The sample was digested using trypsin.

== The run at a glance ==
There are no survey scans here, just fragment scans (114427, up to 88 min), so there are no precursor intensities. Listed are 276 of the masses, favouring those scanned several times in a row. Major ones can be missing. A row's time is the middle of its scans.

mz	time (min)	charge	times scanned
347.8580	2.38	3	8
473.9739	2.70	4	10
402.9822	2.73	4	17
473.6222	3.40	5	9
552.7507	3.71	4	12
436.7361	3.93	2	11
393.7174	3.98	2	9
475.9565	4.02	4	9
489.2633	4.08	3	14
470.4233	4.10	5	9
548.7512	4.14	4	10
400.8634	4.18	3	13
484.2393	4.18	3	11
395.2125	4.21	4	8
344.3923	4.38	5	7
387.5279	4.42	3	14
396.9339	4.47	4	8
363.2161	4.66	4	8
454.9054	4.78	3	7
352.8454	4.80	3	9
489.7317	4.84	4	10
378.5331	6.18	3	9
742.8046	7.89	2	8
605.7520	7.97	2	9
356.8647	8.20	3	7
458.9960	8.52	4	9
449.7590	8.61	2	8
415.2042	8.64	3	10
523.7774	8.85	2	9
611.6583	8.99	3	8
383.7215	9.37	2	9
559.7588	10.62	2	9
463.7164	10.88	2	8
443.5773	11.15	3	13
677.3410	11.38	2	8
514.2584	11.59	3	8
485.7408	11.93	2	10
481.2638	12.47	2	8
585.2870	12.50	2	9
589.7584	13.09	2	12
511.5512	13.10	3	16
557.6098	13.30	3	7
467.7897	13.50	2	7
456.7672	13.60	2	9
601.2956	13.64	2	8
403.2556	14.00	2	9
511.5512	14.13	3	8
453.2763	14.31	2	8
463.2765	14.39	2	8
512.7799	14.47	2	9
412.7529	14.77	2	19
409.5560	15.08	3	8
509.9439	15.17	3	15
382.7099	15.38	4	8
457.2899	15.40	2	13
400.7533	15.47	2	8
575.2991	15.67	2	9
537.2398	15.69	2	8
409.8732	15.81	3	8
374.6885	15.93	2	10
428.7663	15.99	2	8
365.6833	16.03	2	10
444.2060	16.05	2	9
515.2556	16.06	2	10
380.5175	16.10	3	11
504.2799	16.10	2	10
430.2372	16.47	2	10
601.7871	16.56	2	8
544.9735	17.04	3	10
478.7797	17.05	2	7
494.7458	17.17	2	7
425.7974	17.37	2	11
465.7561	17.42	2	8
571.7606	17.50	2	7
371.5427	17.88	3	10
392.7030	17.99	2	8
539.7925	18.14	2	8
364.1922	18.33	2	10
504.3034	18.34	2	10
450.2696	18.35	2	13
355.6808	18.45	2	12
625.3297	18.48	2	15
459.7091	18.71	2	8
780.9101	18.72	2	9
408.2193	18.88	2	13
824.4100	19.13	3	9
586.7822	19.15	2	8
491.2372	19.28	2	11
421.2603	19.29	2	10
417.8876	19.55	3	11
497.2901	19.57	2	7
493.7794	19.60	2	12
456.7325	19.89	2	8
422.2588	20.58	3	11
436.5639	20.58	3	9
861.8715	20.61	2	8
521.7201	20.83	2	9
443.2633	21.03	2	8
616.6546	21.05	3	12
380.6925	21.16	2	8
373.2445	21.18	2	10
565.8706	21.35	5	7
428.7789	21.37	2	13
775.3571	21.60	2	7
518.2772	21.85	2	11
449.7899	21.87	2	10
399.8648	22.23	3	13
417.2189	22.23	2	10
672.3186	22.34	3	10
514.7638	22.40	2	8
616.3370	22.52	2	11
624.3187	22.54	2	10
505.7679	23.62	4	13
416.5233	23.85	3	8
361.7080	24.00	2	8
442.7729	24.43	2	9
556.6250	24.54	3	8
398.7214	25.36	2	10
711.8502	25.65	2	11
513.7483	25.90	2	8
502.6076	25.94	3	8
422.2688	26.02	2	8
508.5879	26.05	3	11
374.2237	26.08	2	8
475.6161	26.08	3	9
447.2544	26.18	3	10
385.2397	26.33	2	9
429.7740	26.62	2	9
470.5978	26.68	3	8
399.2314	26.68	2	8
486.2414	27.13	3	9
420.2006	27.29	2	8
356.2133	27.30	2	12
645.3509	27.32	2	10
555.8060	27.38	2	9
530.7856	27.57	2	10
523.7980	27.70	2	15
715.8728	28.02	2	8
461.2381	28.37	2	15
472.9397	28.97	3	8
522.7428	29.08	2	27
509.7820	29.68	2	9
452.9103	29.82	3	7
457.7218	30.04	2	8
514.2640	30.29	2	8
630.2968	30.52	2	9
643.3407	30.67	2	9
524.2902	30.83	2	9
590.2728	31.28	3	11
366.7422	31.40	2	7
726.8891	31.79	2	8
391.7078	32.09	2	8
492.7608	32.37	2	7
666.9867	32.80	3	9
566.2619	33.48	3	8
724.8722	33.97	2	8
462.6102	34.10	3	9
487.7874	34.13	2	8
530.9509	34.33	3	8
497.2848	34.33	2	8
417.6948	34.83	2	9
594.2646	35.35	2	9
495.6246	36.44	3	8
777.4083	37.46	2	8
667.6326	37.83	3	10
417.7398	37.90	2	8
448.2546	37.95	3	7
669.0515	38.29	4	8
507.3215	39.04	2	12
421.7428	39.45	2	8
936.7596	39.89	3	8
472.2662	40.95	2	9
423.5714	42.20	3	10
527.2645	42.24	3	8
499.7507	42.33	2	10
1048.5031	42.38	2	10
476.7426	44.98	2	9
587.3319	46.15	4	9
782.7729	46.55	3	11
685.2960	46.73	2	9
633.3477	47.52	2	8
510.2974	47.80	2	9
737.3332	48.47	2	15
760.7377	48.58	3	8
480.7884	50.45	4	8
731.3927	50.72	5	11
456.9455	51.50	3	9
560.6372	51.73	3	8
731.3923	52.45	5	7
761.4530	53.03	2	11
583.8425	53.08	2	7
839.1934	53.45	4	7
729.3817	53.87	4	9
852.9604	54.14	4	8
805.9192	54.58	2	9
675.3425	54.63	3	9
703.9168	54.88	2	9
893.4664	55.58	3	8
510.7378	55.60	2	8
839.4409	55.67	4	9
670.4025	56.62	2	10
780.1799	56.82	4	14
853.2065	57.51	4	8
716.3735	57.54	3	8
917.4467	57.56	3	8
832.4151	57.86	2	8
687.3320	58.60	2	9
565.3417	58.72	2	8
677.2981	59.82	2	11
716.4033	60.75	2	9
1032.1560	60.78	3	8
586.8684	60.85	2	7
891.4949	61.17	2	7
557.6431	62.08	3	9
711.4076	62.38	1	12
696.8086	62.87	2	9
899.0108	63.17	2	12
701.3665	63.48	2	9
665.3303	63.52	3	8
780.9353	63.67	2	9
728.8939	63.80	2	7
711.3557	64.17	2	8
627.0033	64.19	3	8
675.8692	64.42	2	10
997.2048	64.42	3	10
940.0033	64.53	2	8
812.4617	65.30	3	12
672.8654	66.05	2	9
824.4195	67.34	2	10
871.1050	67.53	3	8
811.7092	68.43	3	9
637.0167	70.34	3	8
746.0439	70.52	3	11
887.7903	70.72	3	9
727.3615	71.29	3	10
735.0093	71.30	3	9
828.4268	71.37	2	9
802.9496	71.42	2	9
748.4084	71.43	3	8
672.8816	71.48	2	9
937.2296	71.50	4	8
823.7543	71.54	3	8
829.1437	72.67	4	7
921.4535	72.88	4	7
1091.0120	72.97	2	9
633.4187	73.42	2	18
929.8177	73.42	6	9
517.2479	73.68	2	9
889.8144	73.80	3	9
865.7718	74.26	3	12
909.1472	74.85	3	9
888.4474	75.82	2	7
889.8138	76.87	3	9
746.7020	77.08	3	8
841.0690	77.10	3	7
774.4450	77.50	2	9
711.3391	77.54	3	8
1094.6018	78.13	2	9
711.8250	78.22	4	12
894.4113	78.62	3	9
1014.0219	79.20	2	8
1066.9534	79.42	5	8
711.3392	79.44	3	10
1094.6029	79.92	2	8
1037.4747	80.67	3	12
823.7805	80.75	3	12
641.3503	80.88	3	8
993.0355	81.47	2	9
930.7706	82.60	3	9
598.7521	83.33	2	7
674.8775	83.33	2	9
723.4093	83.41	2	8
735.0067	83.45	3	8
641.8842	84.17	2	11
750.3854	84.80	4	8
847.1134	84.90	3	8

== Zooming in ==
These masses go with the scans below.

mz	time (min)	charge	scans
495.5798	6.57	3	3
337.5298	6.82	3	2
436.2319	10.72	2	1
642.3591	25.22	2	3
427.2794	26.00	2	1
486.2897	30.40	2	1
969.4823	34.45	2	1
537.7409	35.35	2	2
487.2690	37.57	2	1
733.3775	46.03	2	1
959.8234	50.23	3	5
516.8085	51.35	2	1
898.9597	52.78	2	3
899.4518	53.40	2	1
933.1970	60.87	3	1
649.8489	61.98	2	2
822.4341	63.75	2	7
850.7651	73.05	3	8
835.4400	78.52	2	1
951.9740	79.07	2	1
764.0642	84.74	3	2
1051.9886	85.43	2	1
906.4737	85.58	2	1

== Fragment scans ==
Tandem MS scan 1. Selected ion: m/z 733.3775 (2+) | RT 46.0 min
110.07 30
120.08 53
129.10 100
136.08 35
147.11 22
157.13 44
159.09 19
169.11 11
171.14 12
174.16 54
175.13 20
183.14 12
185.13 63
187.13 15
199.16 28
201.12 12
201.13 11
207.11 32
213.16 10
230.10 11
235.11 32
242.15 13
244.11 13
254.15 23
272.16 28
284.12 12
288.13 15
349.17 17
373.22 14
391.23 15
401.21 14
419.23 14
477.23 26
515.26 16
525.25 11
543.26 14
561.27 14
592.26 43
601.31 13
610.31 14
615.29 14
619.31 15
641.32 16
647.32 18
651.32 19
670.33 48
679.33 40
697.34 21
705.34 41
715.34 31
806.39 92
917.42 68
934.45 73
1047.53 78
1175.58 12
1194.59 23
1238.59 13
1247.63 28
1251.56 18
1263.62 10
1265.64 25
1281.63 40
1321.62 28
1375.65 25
Peak assignments:
| m/z | ion |
|---|---|
| 349.17 | y(3) +SDK |
| 477.23 | y(4) +Q |
| 592.26 | y(5) +D |
| 705.34 | y(6) +I |
| 806.39 | y(7) +T |
| 934.45 | y(8) +Q |
| 1047.53 | y(9) +L |
| 1194.59 | y(10) +F |
| 1281.63 | y(11) +S |
| 641.32 | y(11)^2+ |
| 272.16 | b(3) +LAS |
| 419.23 | b(4) +F |
| 917.42 | y(8)-NH3 |
| 515.26 | y(9)-H2O^2+ |
| 1263.62 | y(11)-H2O |
| 254.15 | b(3)-H2O |
| 401.21 | b(4)-H2O |
| 391.23 | a(4) |
| 120.08 | imm(F) |
Shortlist:
1) LASFLQTIDQSDK, 0.99

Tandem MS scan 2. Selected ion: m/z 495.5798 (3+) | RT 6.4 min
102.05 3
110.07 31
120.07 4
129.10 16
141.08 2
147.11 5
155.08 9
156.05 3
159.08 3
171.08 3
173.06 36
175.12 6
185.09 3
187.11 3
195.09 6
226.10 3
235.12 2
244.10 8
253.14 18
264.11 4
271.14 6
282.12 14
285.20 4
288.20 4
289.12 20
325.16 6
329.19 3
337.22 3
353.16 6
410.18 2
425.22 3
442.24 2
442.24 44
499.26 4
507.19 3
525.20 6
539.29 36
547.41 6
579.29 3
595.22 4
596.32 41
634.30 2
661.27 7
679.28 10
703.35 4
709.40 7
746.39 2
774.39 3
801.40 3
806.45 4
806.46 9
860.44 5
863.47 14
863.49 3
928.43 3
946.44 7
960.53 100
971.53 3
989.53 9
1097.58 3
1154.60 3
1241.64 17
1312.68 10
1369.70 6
Peak assignments: -
Shortlist: no confident match

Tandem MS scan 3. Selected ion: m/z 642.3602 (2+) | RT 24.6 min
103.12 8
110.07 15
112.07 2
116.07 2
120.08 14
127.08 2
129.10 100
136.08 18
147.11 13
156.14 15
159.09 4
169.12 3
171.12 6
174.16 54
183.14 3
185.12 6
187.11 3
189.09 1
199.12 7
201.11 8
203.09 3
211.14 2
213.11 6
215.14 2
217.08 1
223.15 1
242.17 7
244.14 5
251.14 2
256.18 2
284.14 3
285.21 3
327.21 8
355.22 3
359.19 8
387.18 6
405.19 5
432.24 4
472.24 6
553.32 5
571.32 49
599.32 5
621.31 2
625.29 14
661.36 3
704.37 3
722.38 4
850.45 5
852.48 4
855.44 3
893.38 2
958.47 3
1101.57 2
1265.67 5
Peak assignments: -
Shortlist: no reliable match

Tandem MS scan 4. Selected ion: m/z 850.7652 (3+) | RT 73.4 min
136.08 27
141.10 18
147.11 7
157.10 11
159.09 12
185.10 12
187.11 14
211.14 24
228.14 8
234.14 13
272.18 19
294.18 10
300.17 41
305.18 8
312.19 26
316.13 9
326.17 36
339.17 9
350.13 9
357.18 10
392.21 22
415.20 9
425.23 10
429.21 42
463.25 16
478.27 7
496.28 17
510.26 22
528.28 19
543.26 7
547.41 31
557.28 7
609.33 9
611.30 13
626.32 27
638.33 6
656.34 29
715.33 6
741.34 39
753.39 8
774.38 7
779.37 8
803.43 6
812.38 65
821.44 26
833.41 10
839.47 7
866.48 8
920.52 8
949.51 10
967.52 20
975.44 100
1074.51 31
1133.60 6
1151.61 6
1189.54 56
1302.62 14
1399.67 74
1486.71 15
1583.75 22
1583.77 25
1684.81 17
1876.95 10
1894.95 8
Peak assignments:
| m/z | ion |
|---|---|
| 147.11 | y(1) +K |
| 234.14 | y(2) +S |
| 305.18 | y(3) +A |
| 392.21 | y(4) +S |
| 463.25 | y(5) +A |
| 626.32 | y(6) +Y |
| 741.34 | y(7) +D |
| 812.38 | y(8) +A |
| 975.44 | y(9) +Y |
| 1074.51 | y(10) +V |
| 1189.54 | y(11) +D |
| 1302.62 | y(12) +L |
| 1399.67 | y(13) +P |
| 1486.71 | y(14) +S |
| 1583.75 | y(15) +P |
| 1684.81 | y(16) +T |
| 1894.95 | y(18) +PL |
| 300.17 | b(2) +LW |
| 429.21 | b(3) +E |
| 528.28 | b(4) +V |
| 656.34 | b(5) +Q |
| 753.39 | b(6) +P |
| 866.48 | b(7) +L |
| 967.52 | b(8) +T |
| 1151.61 | b(10) +PS |
| 1876.95 | y(18)-H2O |
| 638.33 | b(5)-H2O |
| 949.51 | b(8)-H2O |
| 1133.60 | b(10)-H2O |
| 272.18 | a(2) |
| 312.19 | PLT internal |
| 316.13 | WE internal |
| 326.17 | PLD internal |
| 350.13 | YAD internal |
| 357.18 | EVQ internal |
| 415.20 | WEV internal |
| 496.28 | PLTPS internal |
| 510.26 | PSPLD internal |
| 543.26 | WEVQ internal |
| 609.33 | PSPLDV internal |
| 136.08 | imm(Y) |
| 159.09 | imm(W) |
Shortlist:
1) LWEVQPLTPSPLDVYADYASASK, 0.99

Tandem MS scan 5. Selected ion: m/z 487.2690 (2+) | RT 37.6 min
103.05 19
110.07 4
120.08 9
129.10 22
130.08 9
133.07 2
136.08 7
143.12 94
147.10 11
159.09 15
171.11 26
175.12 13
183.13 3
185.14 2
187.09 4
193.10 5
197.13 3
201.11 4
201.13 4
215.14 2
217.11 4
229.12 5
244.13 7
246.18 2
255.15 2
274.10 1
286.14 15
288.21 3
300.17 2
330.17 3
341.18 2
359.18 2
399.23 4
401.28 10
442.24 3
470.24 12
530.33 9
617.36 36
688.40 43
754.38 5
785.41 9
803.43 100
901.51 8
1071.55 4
Peak assignments:
| m/z | ion |
|---|---|
| 175.12 | y(1) +R |
| 530.33 | y(4) +ELL |
| 617.36 | y(5) +S |
| 688.40 | y(6) +A |
| 803.43 | y(7) +D |
| 171.11 | b(2) +GL |
| 286.14 | b(3) +D |
| 785.41 | y(7)-H2O |
| 143.12 | a(2) |
| 274.10 | DAS internal |
| 330.17 | SEL internal |
Shortlist:
1) GLDASELLR, 0.99

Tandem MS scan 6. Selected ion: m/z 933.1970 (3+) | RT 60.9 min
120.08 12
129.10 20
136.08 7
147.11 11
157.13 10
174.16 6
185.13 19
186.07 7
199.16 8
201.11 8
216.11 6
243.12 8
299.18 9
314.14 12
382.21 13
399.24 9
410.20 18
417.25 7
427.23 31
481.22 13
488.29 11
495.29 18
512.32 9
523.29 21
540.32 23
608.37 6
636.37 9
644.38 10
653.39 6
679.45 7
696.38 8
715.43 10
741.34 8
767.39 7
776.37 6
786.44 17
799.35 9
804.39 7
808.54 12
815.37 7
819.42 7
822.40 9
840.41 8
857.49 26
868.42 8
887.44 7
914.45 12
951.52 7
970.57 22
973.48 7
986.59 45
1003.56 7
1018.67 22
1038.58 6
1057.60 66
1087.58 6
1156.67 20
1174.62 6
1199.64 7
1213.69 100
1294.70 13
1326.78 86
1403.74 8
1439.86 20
Peak assignments:
| m/z | ion |
|---|---|
| 808.54 | y(8) |
| 1018.67 | y(10) +PL |
| 1057.60 | y(21)^2+ |
| 185.13 | b(2) +AI |
| 1003.56 | b(12) |
| 1403.74 | b(16) |
| 157.13 | a(2) |
Shortlist:
1) AIIAGAGGAAHLP[Oxidation]GMVAAMTPLPVIGVPVK as its M+2 isotope, 0.20
2) AIIAGAGGAAHLPGM[Oxidation]VAAMTPLPVIGVPVK as its M+2 isotope, 0.05
The site of the modification is ambiguous.

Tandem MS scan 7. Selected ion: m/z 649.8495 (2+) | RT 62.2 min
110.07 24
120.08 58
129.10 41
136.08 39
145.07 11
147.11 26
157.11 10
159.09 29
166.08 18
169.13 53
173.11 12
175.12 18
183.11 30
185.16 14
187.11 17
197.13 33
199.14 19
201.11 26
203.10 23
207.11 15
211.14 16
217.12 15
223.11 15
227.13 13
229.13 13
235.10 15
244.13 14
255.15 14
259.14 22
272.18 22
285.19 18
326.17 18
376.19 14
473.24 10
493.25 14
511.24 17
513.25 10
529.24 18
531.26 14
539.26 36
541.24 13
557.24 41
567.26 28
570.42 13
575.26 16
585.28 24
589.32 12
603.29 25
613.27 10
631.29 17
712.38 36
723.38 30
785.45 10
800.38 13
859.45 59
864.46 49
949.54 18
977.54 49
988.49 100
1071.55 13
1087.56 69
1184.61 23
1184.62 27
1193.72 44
Peak assignments:
| m/z | ion |
|---|---|
| 175.12 | y(1) +R |
| 712.38 | y(6) |
| 859.45 | y(7) +F |
| 988.49 | y(8) +E |
| 1087.56 | y(9) +V |
| 1184.61 | y(10) +P |
| 211.14 | b(2) +IP |
| 326.17 | PVE internal |
| 376.19 | VEF internal |
| 473.24 | PVEF internal |
| 120.08 | imm(F) |
Shortlist:
1) IPVEFGSFFVR as its M+1 isotope, 0.99

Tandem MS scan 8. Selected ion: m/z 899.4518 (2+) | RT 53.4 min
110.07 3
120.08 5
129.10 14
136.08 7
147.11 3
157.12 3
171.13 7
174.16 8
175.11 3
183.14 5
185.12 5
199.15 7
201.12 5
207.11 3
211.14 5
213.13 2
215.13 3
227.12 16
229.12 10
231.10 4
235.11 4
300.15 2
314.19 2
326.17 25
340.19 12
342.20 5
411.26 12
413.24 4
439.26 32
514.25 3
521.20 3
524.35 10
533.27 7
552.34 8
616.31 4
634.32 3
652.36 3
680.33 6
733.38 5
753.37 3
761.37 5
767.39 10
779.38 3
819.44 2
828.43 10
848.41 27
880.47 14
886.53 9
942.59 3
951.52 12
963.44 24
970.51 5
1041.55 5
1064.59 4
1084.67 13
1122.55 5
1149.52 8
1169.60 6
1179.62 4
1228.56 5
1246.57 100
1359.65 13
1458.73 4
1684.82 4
Peak assignments:
| m/z | ion |
|---|---|
| 533.27 | y(4) |
| 761.37 | y(6) +ID |
| 848.41 | y(7) +S |
| 963.44 | y(8) +N[Deamidated] |
| 1149.52 | y(9) +W |
| 1246.57 | y(10) +P |
| 1359.65 | y(11) +L |
| 680.33 | y(11)^2+ |
| 1458.73 | y(12) +V |
| 1684.82 | y(14) +PE |
| 211.14 | b(2) +IP |
| 340.19 | b(3) +E |
| 439.26 | b(4) +V |
| 552.34 | b(5) +L |
| 1228.56 | y(10)-H2O |
| 411.26 | a(4) |
| 524.35 | a(5) |
| 201.12 | SI internal |
| 326.17 | PEV internal |
| 342.20 | EVL internal |
Shortlist:
1) IPEVLPWN[Deamidated]SIDEQTR, 0.99

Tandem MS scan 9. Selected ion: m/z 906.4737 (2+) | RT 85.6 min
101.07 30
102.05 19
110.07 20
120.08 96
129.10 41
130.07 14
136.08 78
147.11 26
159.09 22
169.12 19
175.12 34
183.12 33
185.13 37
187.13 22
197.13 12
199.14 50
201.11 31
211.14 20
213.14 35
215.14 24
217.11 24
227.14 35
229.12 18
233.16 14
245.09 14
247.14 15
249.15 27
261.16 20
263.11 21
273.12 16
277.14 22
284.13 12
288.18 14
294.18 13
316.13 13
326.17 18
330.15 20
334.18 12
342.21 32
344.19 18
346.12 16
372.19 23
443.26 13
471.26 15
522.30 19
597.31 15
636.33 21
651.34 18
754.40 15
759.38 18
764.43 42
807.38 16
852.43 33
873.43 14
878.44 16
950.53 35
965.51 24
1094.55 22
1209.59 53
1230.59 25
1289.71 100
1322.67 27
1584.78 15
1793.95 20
Peak assignments:
| m/z | ion |
|---|---|
| 175.12 | y(1) +R |
| 852.43 | y(6) |
| 965.51 | y(7) +L |
| 1094.55 | y(8) +E |
| 1209.59 | y(9) +D |
| 1322.67 | y(10) +I |
| 1584.78 | y(12) +DF |
| 342.21 | b(3) +LLD |
| 471.26 | b(4)-H2O |
| 102.05 | imm(E) |
| 120.08 | imm(F) |
| 136.08 | imm(Y) |
Shortlist:
1) LLDFIDELTNWYIR as its M+1 isotope, 0.99

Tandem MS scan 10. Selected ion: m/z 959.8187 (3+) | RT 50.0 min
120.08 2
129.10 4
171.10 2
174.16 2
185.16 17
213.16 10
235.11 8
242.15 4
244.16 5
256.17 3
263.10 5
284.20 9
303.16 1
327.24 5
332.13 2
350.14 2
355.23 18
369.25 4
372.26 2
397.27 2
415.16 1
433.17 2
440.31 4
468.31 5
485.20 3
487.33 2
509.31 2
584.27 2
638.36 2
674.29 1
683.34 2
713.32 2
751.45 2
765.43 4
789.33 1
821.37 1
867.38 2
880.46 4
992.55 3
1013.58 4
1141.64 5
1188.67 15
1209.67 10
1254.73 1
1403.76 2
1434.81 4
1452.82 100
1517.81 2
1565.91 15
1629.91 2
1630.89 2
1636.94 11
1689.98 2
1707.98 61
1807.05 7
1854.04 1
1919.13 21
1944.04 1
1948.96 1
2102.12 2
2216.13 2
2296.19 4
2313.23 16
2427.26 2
Peak assignments:
| m/z | ion |
|---|---|
| 487.33 | y(4) |
| 765.43 | y(6) +YD |
| 992.55 | y(8) +LN |
| 1188.67 | y(10) +PV |
| 1403.76 | y(12) +SQ |
| 1517.81 | y(13) +N |
| 1630.89 | y(14) +L |
| 1944.04 | y(17) +DVV |
| 2102.12 | y(19) +SA |
| 2216.13 | y(20) +N |
| 2313.23 | y(21) +P |
| 2427.26 | y(22) +N |
| 263.10 | b(2) +DF |
| 350.14 | b(3) +S |
| 2296.19 | y(21)-NH3 |
| 433.17 | b(4)-H2O |
| 235.11 | a(2) |
| 120.08 | imm(F) |
Shortlist:
1) DFSTNPNSADVVLNSQPVLNYDALRK, 0.99

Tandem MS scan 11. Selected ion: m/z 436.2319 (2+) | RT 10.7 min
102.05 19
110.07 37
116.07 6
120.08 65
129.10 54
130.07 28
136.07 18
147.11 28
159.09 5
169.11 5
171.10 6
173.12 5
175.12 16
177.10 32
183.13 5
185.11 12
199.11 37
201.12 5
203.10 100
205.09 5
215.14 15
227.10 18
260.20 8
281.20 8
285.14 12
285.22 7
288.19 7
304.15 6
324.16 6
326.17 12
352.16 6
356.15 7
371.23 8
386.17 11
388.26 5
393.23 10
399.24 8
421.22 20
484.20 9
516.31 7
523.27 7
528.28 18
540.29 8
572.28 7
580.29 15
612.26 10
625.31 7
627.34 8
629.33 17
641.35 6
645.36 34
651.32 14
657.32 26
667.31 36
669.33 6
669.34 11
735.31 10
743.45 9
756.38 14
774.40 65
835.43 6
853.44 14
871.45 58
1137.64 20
Peak assignments:
| m/z | ion |
|---|---|
| 147.11 | y(1) +K |
| 260.20 | y(2) +L |
| 388.26 | y(3) +Q |
| 645.36 | y(5) +EQ |
| 774.40 | y(6) +E |
| 227.10 | b(2) +PE |
| 356.15 | b(3) +E |
| 484.20 | b(4) +Q |
| 612.26 | b(5) +Q |
| 371.23 | y(3)-NH3 |
| 627.34 | y(5)-H2O |
| 756.38 | y(6)-H2O |
| 199.11 | a(2) |
| 871.45 | prec |
| 102.05 | imm(E) |
Shortlist:
1) PEEQQLK, 0.99

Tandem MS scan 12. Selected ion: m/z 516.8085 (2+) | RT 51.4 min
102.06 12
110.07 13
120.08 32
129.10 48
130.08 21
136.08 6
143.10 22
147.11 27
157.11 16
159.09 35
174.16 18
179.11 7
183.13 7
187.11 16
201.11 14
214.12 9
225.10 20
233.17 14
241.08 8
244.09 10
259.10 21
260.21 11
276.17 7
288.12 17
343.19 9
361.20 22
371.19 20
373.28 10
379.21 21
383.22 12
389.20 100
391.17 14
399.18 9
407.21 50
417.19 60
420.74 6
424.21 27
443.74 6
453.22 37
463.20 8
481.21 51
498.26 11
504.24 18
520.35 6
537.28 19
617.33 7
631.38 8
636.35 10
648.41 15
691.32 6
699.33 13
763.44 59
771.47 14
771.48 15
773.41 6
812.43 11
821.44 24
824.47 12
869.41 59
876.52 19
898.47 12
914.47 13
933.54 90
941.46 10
Peak assignments:
| m/z | ion |
|---|---|
| 147.11 | y(1) +K |
| 373.28 | y(3) +LL |
| 520.35 | y(4) +F |
| 648.41 | y(5) +Q |
| 763.44 | y(6) +D |
| 876.52 | y(7) +I |
| 933.54 | y(8) +G |
| 773.41 | b(7) |
| 631.38 | y(5)-NH3 |
| 129.10 | a(2) |
| 504.24 | IDQF internal |
| 120.08 | imm(F) |
Shortlist:
1) VGIDQFLLK, 0.99

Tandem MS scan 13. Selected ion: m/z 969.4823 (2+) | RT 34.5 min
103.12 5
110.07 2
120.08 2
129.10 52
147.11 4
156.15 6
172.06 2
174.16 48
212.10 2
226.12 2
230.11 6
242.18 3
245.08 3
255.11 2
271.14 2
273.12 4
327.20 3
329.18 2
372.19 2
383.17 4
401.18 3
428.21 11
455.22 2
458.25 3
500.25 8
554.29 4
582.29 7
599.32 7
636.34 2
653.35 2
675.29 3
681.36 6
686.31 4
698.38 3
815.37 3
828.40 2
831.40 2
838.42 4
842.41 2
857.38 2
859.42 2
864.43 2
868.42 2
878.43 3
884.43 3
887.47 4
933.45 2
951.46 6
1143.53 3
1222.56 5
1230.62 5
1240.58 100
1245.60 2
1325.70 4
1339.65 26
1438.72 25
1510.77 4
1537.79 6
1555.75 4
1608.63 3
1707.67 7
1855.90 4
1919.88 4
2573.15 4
Peak assignments:
| m/z | ion |
|---|---|
| 686.31 | y(6) |
| 1143.53 | y(10) |
| 1240.58 | y(11) +P |
| 1339.65 | y(12) +V |
| 1438.72 | y(13) +V |
| 1537.79 | y(14) +V |
| 273.12 | b(3) +GNT |
| 401.18 | b(4) +Q |
| 500.25 | b(5) +V |
| 599.32 | b(6) +V |
| 698.38 | b(7) +V |
| 1222.56 | y(11)-H2O |
| 255.11 | b(3)-H2O |
| 383.17 | b(4)-H2O |
| 582.29 | b(6)-NH3 |
| 681.36 | b(7)-NH3 |
| 212.10 | PN internal |
| 230.11 | TQ internal |
| 329.18 | TQV internal |
Shortlist:
1) GNTQVVVPNLTESYSSSR, 0.90

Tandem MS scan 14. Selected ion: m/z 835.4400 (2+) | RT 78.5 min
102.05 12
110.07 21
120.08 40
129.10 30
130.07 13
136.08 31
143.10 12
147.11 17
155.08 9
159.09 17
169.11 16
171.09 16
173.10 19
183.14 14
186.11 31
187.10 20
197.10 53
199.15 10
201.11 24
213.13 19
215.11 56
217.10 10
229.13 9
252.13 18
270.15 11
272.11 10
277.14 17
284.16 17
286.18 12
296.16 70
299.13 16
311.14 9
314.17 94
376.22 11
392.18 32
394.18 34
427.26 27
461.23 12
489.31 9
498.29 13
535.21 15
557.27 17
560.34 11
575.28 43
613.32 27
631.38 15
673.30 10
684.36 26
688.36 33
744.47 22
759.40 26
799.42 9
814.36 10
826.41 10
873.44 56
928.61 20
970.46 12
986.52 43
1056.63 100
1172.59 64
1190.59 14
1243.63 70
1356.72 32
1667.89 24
Peak assignments:
| m/z | ion |
|---|---|
| 147.11 | y(1) +K |
| 461.23 | y(4) +NAE |
| 575.28 | y(5) +N |
| 688.36 | y(6) +I |
| 759.40 | y(7) +A |
| 873.44 | y(8) +N |
| 986.52 | y(9) +L |
| 1172.59 | y(11) +DA |
| 1243.63 | y(12) +A |
| 1356.72 | y(13) +L |
| 215.11 | b(2) +[Delta:H(2)C(2)]-TS |
| 314.17 | b(3) +V |
| 427.26 | b(4) +L |
| 498.29 | b(5) +A |
| 613.32 | b(6) +D |
| 684.36 | b(7) +A |
| 129.10 | y(1)-H2O |
| 557.27 | y(5)-H2O |
| 197.10 | b(2)-H2O |
| 296.16 | b(3)-H2O |
| 286.18 | a(3) |
| 102.05 | imm(E) |
Shortlist:
1) [Delta:H(2)C(2)]-TSVLADALNAINNAEK, 0.85

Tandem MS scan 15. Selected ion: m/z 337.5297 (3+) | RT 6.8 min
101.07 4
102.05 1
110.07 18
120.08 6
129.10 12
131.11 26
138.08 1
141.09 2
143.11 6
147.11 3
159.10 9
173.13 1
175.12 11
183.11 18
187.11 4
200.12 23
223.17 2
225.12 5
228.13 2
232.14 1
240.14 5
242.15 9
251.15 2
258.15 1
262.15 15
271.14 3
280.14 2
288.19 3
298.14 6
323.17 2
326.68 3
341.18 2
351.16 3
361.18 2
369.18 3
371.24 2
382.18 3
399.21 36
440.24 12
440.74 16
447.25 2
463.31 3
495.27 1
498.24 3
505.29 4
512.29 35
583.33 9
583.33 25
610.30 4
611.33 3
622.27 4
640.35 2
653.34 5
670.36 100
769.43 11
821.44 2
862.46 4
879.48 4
Peak assignments:
| m/z | ion |
|---|---|
| 175.12 | y(1) +R |
| 262.15 | y(2) +S |
| 399.21 | y(3) +H |
| 512.29 | y(4) +L |
| 583.33 | y(5) +A |
| 670.36 | y(6) +S |
| 769.43 | y(7) +V |
| 242.15 | b(2) +LQ |
| 382.18 | y(3)-NH3 |
| 495.27 | y(4)-NH3 |
| 653.34 | y(6)-NH3 |
| 326.68 | y(6)-H2O^2+ |
| 879.48 | y(8)-H2O |
| 440.24 | y(8)-H2O^2+ |
| 440.74 | y(8)-NH3^2+ |
| 187.11 | VS internal |
| 228.13 | QV internal |
| 240.14 | VSA-H2O internal |
| 251.15 | LH internal |
| 258.15 | VSA internal |
| 101.07 | imm(Q) |
| 110.07 | imm(H) |
Shortlist:
1) LQVSALHSR, 0.99

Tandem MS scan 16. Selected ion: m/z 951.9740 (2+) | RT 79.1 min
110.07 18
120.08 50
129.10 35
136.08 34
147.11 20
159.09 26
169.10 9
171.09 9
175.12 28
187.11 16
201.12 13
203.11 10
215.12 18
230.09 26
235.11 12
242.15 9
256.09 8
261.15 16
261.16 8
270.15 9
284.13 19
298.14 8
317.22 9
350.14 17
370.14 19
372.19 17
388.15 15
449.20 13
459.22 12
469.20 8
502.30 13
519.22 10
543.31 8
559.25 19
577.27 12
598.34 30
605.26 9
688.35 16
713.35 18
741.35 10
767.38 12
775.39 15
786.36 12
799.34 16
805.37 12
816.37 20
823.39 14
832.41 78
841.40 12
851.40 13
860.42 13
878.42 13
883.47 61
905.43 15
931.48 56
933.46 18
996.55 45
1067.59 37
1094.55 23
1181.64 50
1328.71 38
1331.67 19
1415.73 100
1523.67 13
Peak assignments:
| m/z | ion |
|---|---|
| 598.34 | y(4) |
| 713.35 | y(5) +D |
| 883.47 | y(7) +GL |
| 996.55 | y(8) +L |
| 1067.59 | y(9) +A |
| 1181.64 | y(10) +N |
| 1328.71 | y(11) +F |
| 1415.73 | y(12) +S |
| 256.09 | b(3)-H2O |
| 370.14 | b(5)-H2O |
| 469.20 | b(6)-H2O |
| 242.15 | ALG internal |
| 449.20 | GLDY internal |
| 120.08 | imm(F) |
| 136.08 | imm(Y) |
Shortlist:
1) SADGGVSFNALGLDYFLR as its M+1 isotope, 0.90

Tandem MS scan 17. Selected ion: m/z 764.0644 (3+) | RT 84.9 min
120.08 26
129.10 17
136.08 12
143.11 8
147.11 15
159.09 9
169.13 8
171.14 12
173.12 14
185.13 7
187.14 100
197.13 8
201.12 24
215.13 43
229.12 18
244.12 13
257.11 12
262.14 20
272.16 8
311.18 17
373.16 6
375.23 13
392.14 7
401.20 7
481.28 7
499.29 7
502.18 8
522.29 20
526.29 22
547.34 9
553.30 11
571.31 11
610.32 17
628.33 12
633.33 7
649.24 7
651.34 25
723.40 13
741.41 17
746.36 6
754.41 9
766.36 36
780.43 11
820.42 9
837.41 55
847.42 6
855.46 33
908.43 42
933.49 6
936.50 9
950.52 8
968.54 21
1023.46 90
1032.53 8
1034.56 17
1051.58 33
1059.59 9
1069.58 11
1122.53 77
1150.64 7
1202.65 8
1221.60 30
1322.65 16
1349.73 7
Peak assignments:
| m/z | ion |
|---|---|
| 262.14 | y(2) +DK |
| 375.23 | y(3) +L |
| 522.29 | y(4) +F |
| 651.34 | y(5) +E |
| 766.36 | y(6) +D |
| 908.43 | y(8) +AA |
| 1023.46 | y(9) +D |
| 1122.53 | y(10) +V |
| 1221.60 | y(11) +V |
| 1322.65 | y(12) +T |
| 272.16 | b(3) +TLG |
| 401.20 | b(4) +E |
| 571.31 | b(6) +GL |
| 628.33 | b(7) +G |
| 741.41 | b(8) +I |
| 855.46 | b(9) +N |
| 968.54 | b(10) +L |
| 1069.58 | b(11) +T |
| 633.33 | y(5)-H2O |
| 936.50 | y(18)-H2O^2+ |
| 197.13 | b(2)-H2O |
| 553.30 | b(6)-H2O |
| 610.32 | b(7)-H2O |
| 723.40 | b(8)-H2O |
| 950.52 | b(10)-H2O |
| 1051.58 | b(11)-H2O |
| 1150.64 | b(12)-H2O |
| 229.12 | LD internal |
| 392.14 | DEF internal |
| 120.08 | imm(F) |
Shortlist:
1) TLGEGLGINLTVVDAADEFLDK, 0.99

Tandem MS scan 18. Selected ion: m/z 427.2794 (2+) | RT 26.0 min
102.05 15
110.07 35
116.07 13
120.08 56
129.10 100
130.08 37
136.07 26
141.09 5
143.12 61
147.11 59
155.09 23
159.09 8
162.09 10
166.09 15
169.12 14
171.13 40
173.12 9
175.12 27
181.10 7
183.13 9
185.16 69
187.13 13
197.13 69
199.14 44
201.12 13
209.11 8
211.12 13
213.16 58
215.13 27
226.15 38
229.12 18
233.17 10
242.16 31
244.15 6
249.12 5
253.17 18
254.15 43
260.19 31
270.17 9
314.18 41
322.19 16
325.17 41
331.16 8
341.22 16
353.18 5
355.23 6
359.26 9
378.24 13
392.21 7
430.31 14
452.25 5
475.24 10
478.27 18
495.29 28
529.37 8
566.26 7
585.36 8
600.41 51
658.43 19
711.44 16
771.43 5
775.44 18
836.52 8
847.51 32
Peak assignments: -
Shortlist: none found

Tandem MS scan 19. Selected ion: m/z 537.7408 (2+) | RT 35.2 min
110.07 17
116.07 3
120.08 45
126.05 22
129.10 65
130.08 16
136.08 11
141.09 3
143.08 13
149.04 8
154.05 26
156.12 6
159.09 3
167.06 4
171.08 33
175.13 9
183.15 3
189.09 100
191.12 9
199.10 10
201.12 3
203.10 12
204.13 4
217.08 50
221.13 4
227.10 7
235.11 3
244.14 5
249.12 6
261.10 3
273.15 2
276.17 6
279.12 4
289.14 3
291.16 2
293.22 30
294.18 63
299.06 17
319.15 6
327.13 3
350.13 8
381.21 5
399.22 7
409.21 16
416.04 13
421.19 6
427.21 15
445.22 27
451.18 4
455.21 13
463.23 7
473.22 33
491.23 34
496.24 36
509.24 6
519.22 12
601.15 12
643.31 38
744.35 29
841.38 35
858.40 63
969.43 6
Peak assignments:
| m/z | ion |
|---|---|
| 294.18 | y(2) +FK |
| 409.21 | y(3) +D |
| 496.24 | y(4) +S |
| 643.31 | y(5) +F |
| 744.35 | y(6) +T |
| 858.40 | y(7) +N |
| 217.08 | b(2) +SE |
| 276.17 | y(2)-H2O |
| 841.38 | y(7)-NH3 |
| 421.19 | y(7)-NH3^2+ |
| 969.43 | y(8)-H2O |
| 189.09 | a(2) |
| 221.13 | TF-CO internal |
| 235.11 | FS internal |
| 249.12 | TF internal |
| 350.13 | FSD internal |
| 451.18 | TFSD internal |
| 120.08 | imm(F) |
Shortlist:
1) SENTFSDFK, 0.99

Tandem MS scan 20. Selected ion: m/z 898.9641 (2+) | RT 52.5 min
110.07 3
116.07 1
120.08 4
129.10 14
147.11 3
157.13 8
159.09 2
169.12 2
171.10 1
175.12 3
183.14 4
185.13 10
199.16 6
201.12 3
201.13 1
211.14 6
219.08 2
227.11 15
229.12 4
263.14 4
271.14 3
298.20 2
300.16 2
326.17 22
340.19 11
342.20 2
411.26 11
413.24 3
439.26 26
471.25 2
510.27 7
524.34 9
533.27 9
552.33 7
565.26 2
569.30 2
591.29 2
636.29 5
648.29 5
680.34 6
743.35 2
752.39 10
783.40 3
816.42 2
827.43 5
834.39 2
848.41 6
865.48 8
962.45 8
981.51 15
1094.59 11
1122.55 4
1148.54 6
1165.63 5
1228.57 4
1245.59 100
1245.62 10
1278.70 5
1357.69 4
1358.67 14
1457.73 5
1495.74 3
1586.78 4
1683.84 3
Compared with scan 8, the neutral mass is about 0.98 Da lighter. Shared peaks include scan 8's b(2), b(3), b(4), b(5), y(4) and y(7). Shifted by that mass: scan 8's y(8) to 962.45, y(9) to 1148.54, y(10) to 1245.59, y(11) to 1358.67, y(12) to 1457.73.
Peak assignments:
| m/z | ion |
|---|---|
| 175.12 | y(1) +R |
| 533.27 | y(4) +EQT |
| 648.29 | y(5) +D |
| 848.41 | y(7) +SI |
| 962.45 | y(8) +N |
| 1148.54 | y(9) +W |
| 1245.59 | y(10) +P |
| 1358.67 | y(11) +L |
| 1457.73 | y(12) +V |
| 1586.78 | y(13) +E |
| 1683.84 | y(14) +P |
| 211.14 | b(2) +IP |
| 340.19 | b(3) +E |
| 439.26 | b(4) +V |
| 552.33 | b(5) +L |
| 1228.57 | y(10)-NH3 |
| 524.34 | a(5) |
| 201.12 | SI internal |
| 326.17 | PEV internal |
| 342.20 | EVL internal |
Shortlist:
1) IPEVLPWNSIDEQTR, 0.99

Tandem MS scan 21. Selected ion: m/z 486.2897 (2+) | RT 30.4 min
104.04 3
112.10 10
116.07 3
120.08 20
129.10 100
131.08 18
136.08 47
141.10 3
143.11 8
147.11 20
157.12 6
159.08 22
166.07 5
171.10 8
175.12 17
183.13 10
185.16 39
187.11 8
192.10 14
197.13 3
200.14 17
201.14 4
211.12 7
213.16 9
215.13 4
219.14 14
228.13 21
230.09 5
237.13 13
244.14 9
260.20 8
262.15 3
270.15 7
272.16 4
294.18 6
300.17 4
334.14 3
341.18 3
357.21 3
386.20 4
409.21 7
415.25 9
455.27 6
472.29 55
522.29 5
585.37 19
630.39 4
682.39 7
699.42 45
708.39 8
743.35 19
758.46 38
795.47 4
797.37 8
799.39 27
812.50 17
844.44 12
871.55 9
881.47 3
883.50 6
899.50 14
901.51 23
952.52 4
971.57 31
Peak assignments:
| m/z | ion |
|---|---|
| 175.12 | y(1) +R |
| 262.15 | y(2) +S |
| 472.29 | y(4) +PI |
| 585.37 | y(5) +L |
| 699.42 | y(6) +N |
| 812.50 | y(7) +L |
| 272.16 | b(3) +SAL |
| 386.20 | b(4) +N |
| 228.13 | y(4)-NH3^2+ |
| 682.39 | y(6)-NH3 |
| 795.47 | y(7)-NH3 |
| 131.08 | a(2) |
Shortlist:
1) SALNLPISR as its M+1 isotope, 0.99

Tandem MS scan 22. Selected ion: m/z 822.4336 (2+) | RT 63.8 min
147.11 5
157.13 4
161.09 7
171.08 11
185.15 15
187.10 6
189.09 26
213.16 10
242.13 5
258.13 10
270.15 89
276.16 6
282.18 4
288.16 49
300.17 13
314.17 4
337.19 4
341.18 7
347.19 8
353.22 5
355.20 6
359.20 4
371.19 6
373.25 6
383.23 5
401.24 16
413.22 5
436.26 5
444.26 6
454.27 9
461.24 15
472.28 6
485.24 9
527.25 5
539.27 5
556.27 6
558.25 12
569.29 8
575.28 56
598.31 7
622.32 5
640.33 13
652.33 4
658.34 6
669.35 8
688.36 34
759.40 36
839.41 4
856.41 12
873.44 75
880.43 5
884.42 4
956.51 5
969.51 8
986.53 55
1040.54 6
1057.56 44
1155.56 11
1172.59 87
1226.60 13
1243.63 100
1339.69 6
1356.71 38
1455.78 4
Relative to scan 14, this peptide measures about 26.01 Da lighter. Recurring here: that scan's y(5), y(6), y(7), y(8), y(9), y(11), y(12) and y(13). Shifted by that mass: scan 14's b(2) to 189.09, b(3) to 288.16, b(4) to 401.24, b(5) to 472.28, b(7) to 658.34.
Peak assignments:
| m/z | ion |
|---|---|
| 147.11 | y(1) +K |
| 276.16 | y(2) +E |
| 347.19 | y(3) +A |
| 461.24 | y(4) +N |
| 575.28 | y(5) +N |
| 688.36 | y(6) +I |
| 759.40 | y(7) +A |
| 873.44 | y(8) +N |
| 986.53 | y(9) +L |
| 1057.56 | y(10) +A |
| 1172.59 | y(11) +D |
| 1243.63 | y(12) +A |
| 622.32 | y(12)^2+ |
| 1356.71 | y(13) +L |
| 1455.78 | y(14) +V |
| 189.09 | b(2) +TS |
| 288.16 | b(3) +V |
| 401.24 | b(4) +L |
| 472.28 | b(5) +A |
| 658.34 | b(7) +DA |
| 956.51 | b(10) +LNA |
| 558.25 | y(5)-NH3 |
| 856.41 | y(8)-NH3 |
| 969.51 | y(9)-NH3 |
| 1040.54 | y(10)-NH3 |
| 1155.56 | y(11)-NH3 |
| 1226.60 | y(12)-NH3 |
| 1339.69 | y(13)-NH3 |
| 171.08 | b(2)-H2O |
| 270.15 | b(3)-H2O |
| 454.27 | b(5)-H2O |
| 569.29 | b(6)-H2O |
| 640.33 | b(7)-H2O |
| 161.09 | a(2) |
| 213.16 | VL internal |
| 413.22 | NAIN internal |
Shortlist:
1) TSVLADALNAINNAEK, 0.99

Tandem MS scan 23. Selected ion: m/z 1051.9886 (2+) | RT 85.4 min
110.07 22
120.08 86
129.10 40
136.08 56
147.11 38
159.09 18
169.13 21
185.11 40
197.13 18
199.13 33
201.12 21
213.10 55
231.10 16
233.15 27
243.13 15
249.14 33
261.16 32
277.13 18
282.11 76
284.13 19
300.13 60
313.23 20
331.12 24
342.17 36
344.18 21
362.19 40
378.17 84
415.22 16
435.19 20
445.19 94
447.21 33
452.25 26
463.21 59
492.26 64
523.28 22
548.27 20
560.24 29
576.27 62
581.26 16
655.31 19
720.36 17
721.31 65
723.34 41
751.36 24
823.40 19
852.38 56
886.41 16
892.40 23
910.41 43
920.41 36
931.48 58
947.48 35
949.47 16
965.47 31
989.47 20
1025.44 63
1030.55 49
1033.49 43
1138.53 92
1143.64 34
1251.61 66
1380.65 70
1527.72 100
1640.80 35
Peak assignments:
| m/z | ion |
|---|---|
| 147.11 | y(1) +K |
| 452.25 | y(4) +SFA |
| 523.28 | y(5) +A |
| 910.41 | y(8) +EEE |
| 1025.44 | y(9) +D |
| 1138.53 | y(10) +L |
| 1251.61 | y(11) +I |
| 1380.65 | y(12) +E |
| 1527.72 | y(13) +F |
| 1640.80 | y(14) +L |
| 576.27 | b(5) |
| 723.34 | b(6) +F |
| 852.38 | b(7) +E |
| 965.47 | b(8) +I |
| 129.10 | y(1)-H2O |
| 201.12 | y(2)-NH3 |
| 892.40 | y(8)-H2O |
| 282.11 | b(3)-H2O |
| 548.27 | a(5) |
| 243.13 | EI internal |
| 261.16 | LF internal |
| 435.19 | EASF internal |
| 120.08 | imm(F) |
| 136.08 | imm(Y) |
Shortlist:
1) DPSYLFEILDEEEASFAK, 0.90

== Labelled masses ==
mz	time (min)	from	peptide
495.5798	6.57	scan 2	unknown
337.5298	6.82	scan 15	LQVSALHSR
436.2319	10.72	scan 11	PEEQQLK
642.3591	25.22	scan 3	unknown
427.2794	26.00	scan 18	unknown
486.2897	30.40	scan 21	SALNLPISR as its M+1 isotope
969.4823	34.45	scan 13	GNTQVVVPNLTESYSSSR
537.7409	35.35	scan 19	SENTFSDFK
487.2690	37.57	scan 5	GLDASELLR
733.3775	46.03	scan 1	LASFLQTIDQSDK
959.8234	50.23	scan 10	DFSTNPNSADVVLNSQPVLNYDALRK
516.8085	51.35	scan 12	VGIDQFLLK
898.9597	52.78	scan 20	IPEVLPWNSIDEQTR
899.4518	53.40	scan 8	IPEVLPWN[Deamidated]SIDEQTR
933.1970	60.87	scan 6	AIIAGAGGAAHLP[Oxidation]GMVAAMTPLPVIGVPVK as its M+2 isotope (only a guess)
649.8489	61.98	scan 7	IPVEFGSFFVR as its M+1 isotope
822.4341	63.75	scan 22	TSVLADALNAINNAEK
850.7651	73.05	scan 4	LWEVQPLTPSPLDVYADYASASK
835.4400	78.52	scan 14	[Delta:H(2)C(2)]-TSVLADALNAINNAEK
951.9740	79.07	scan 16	SADGGVSFNALGLDYFLR as its M+1 isotope
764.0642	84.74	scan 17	TLGEGLGINLTVVDAADEFLDK
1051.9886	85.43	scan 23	DPSYLFEILDEEEASFAK
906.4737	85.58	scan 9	LLDFIDELTNWYIR as its M+1 isotope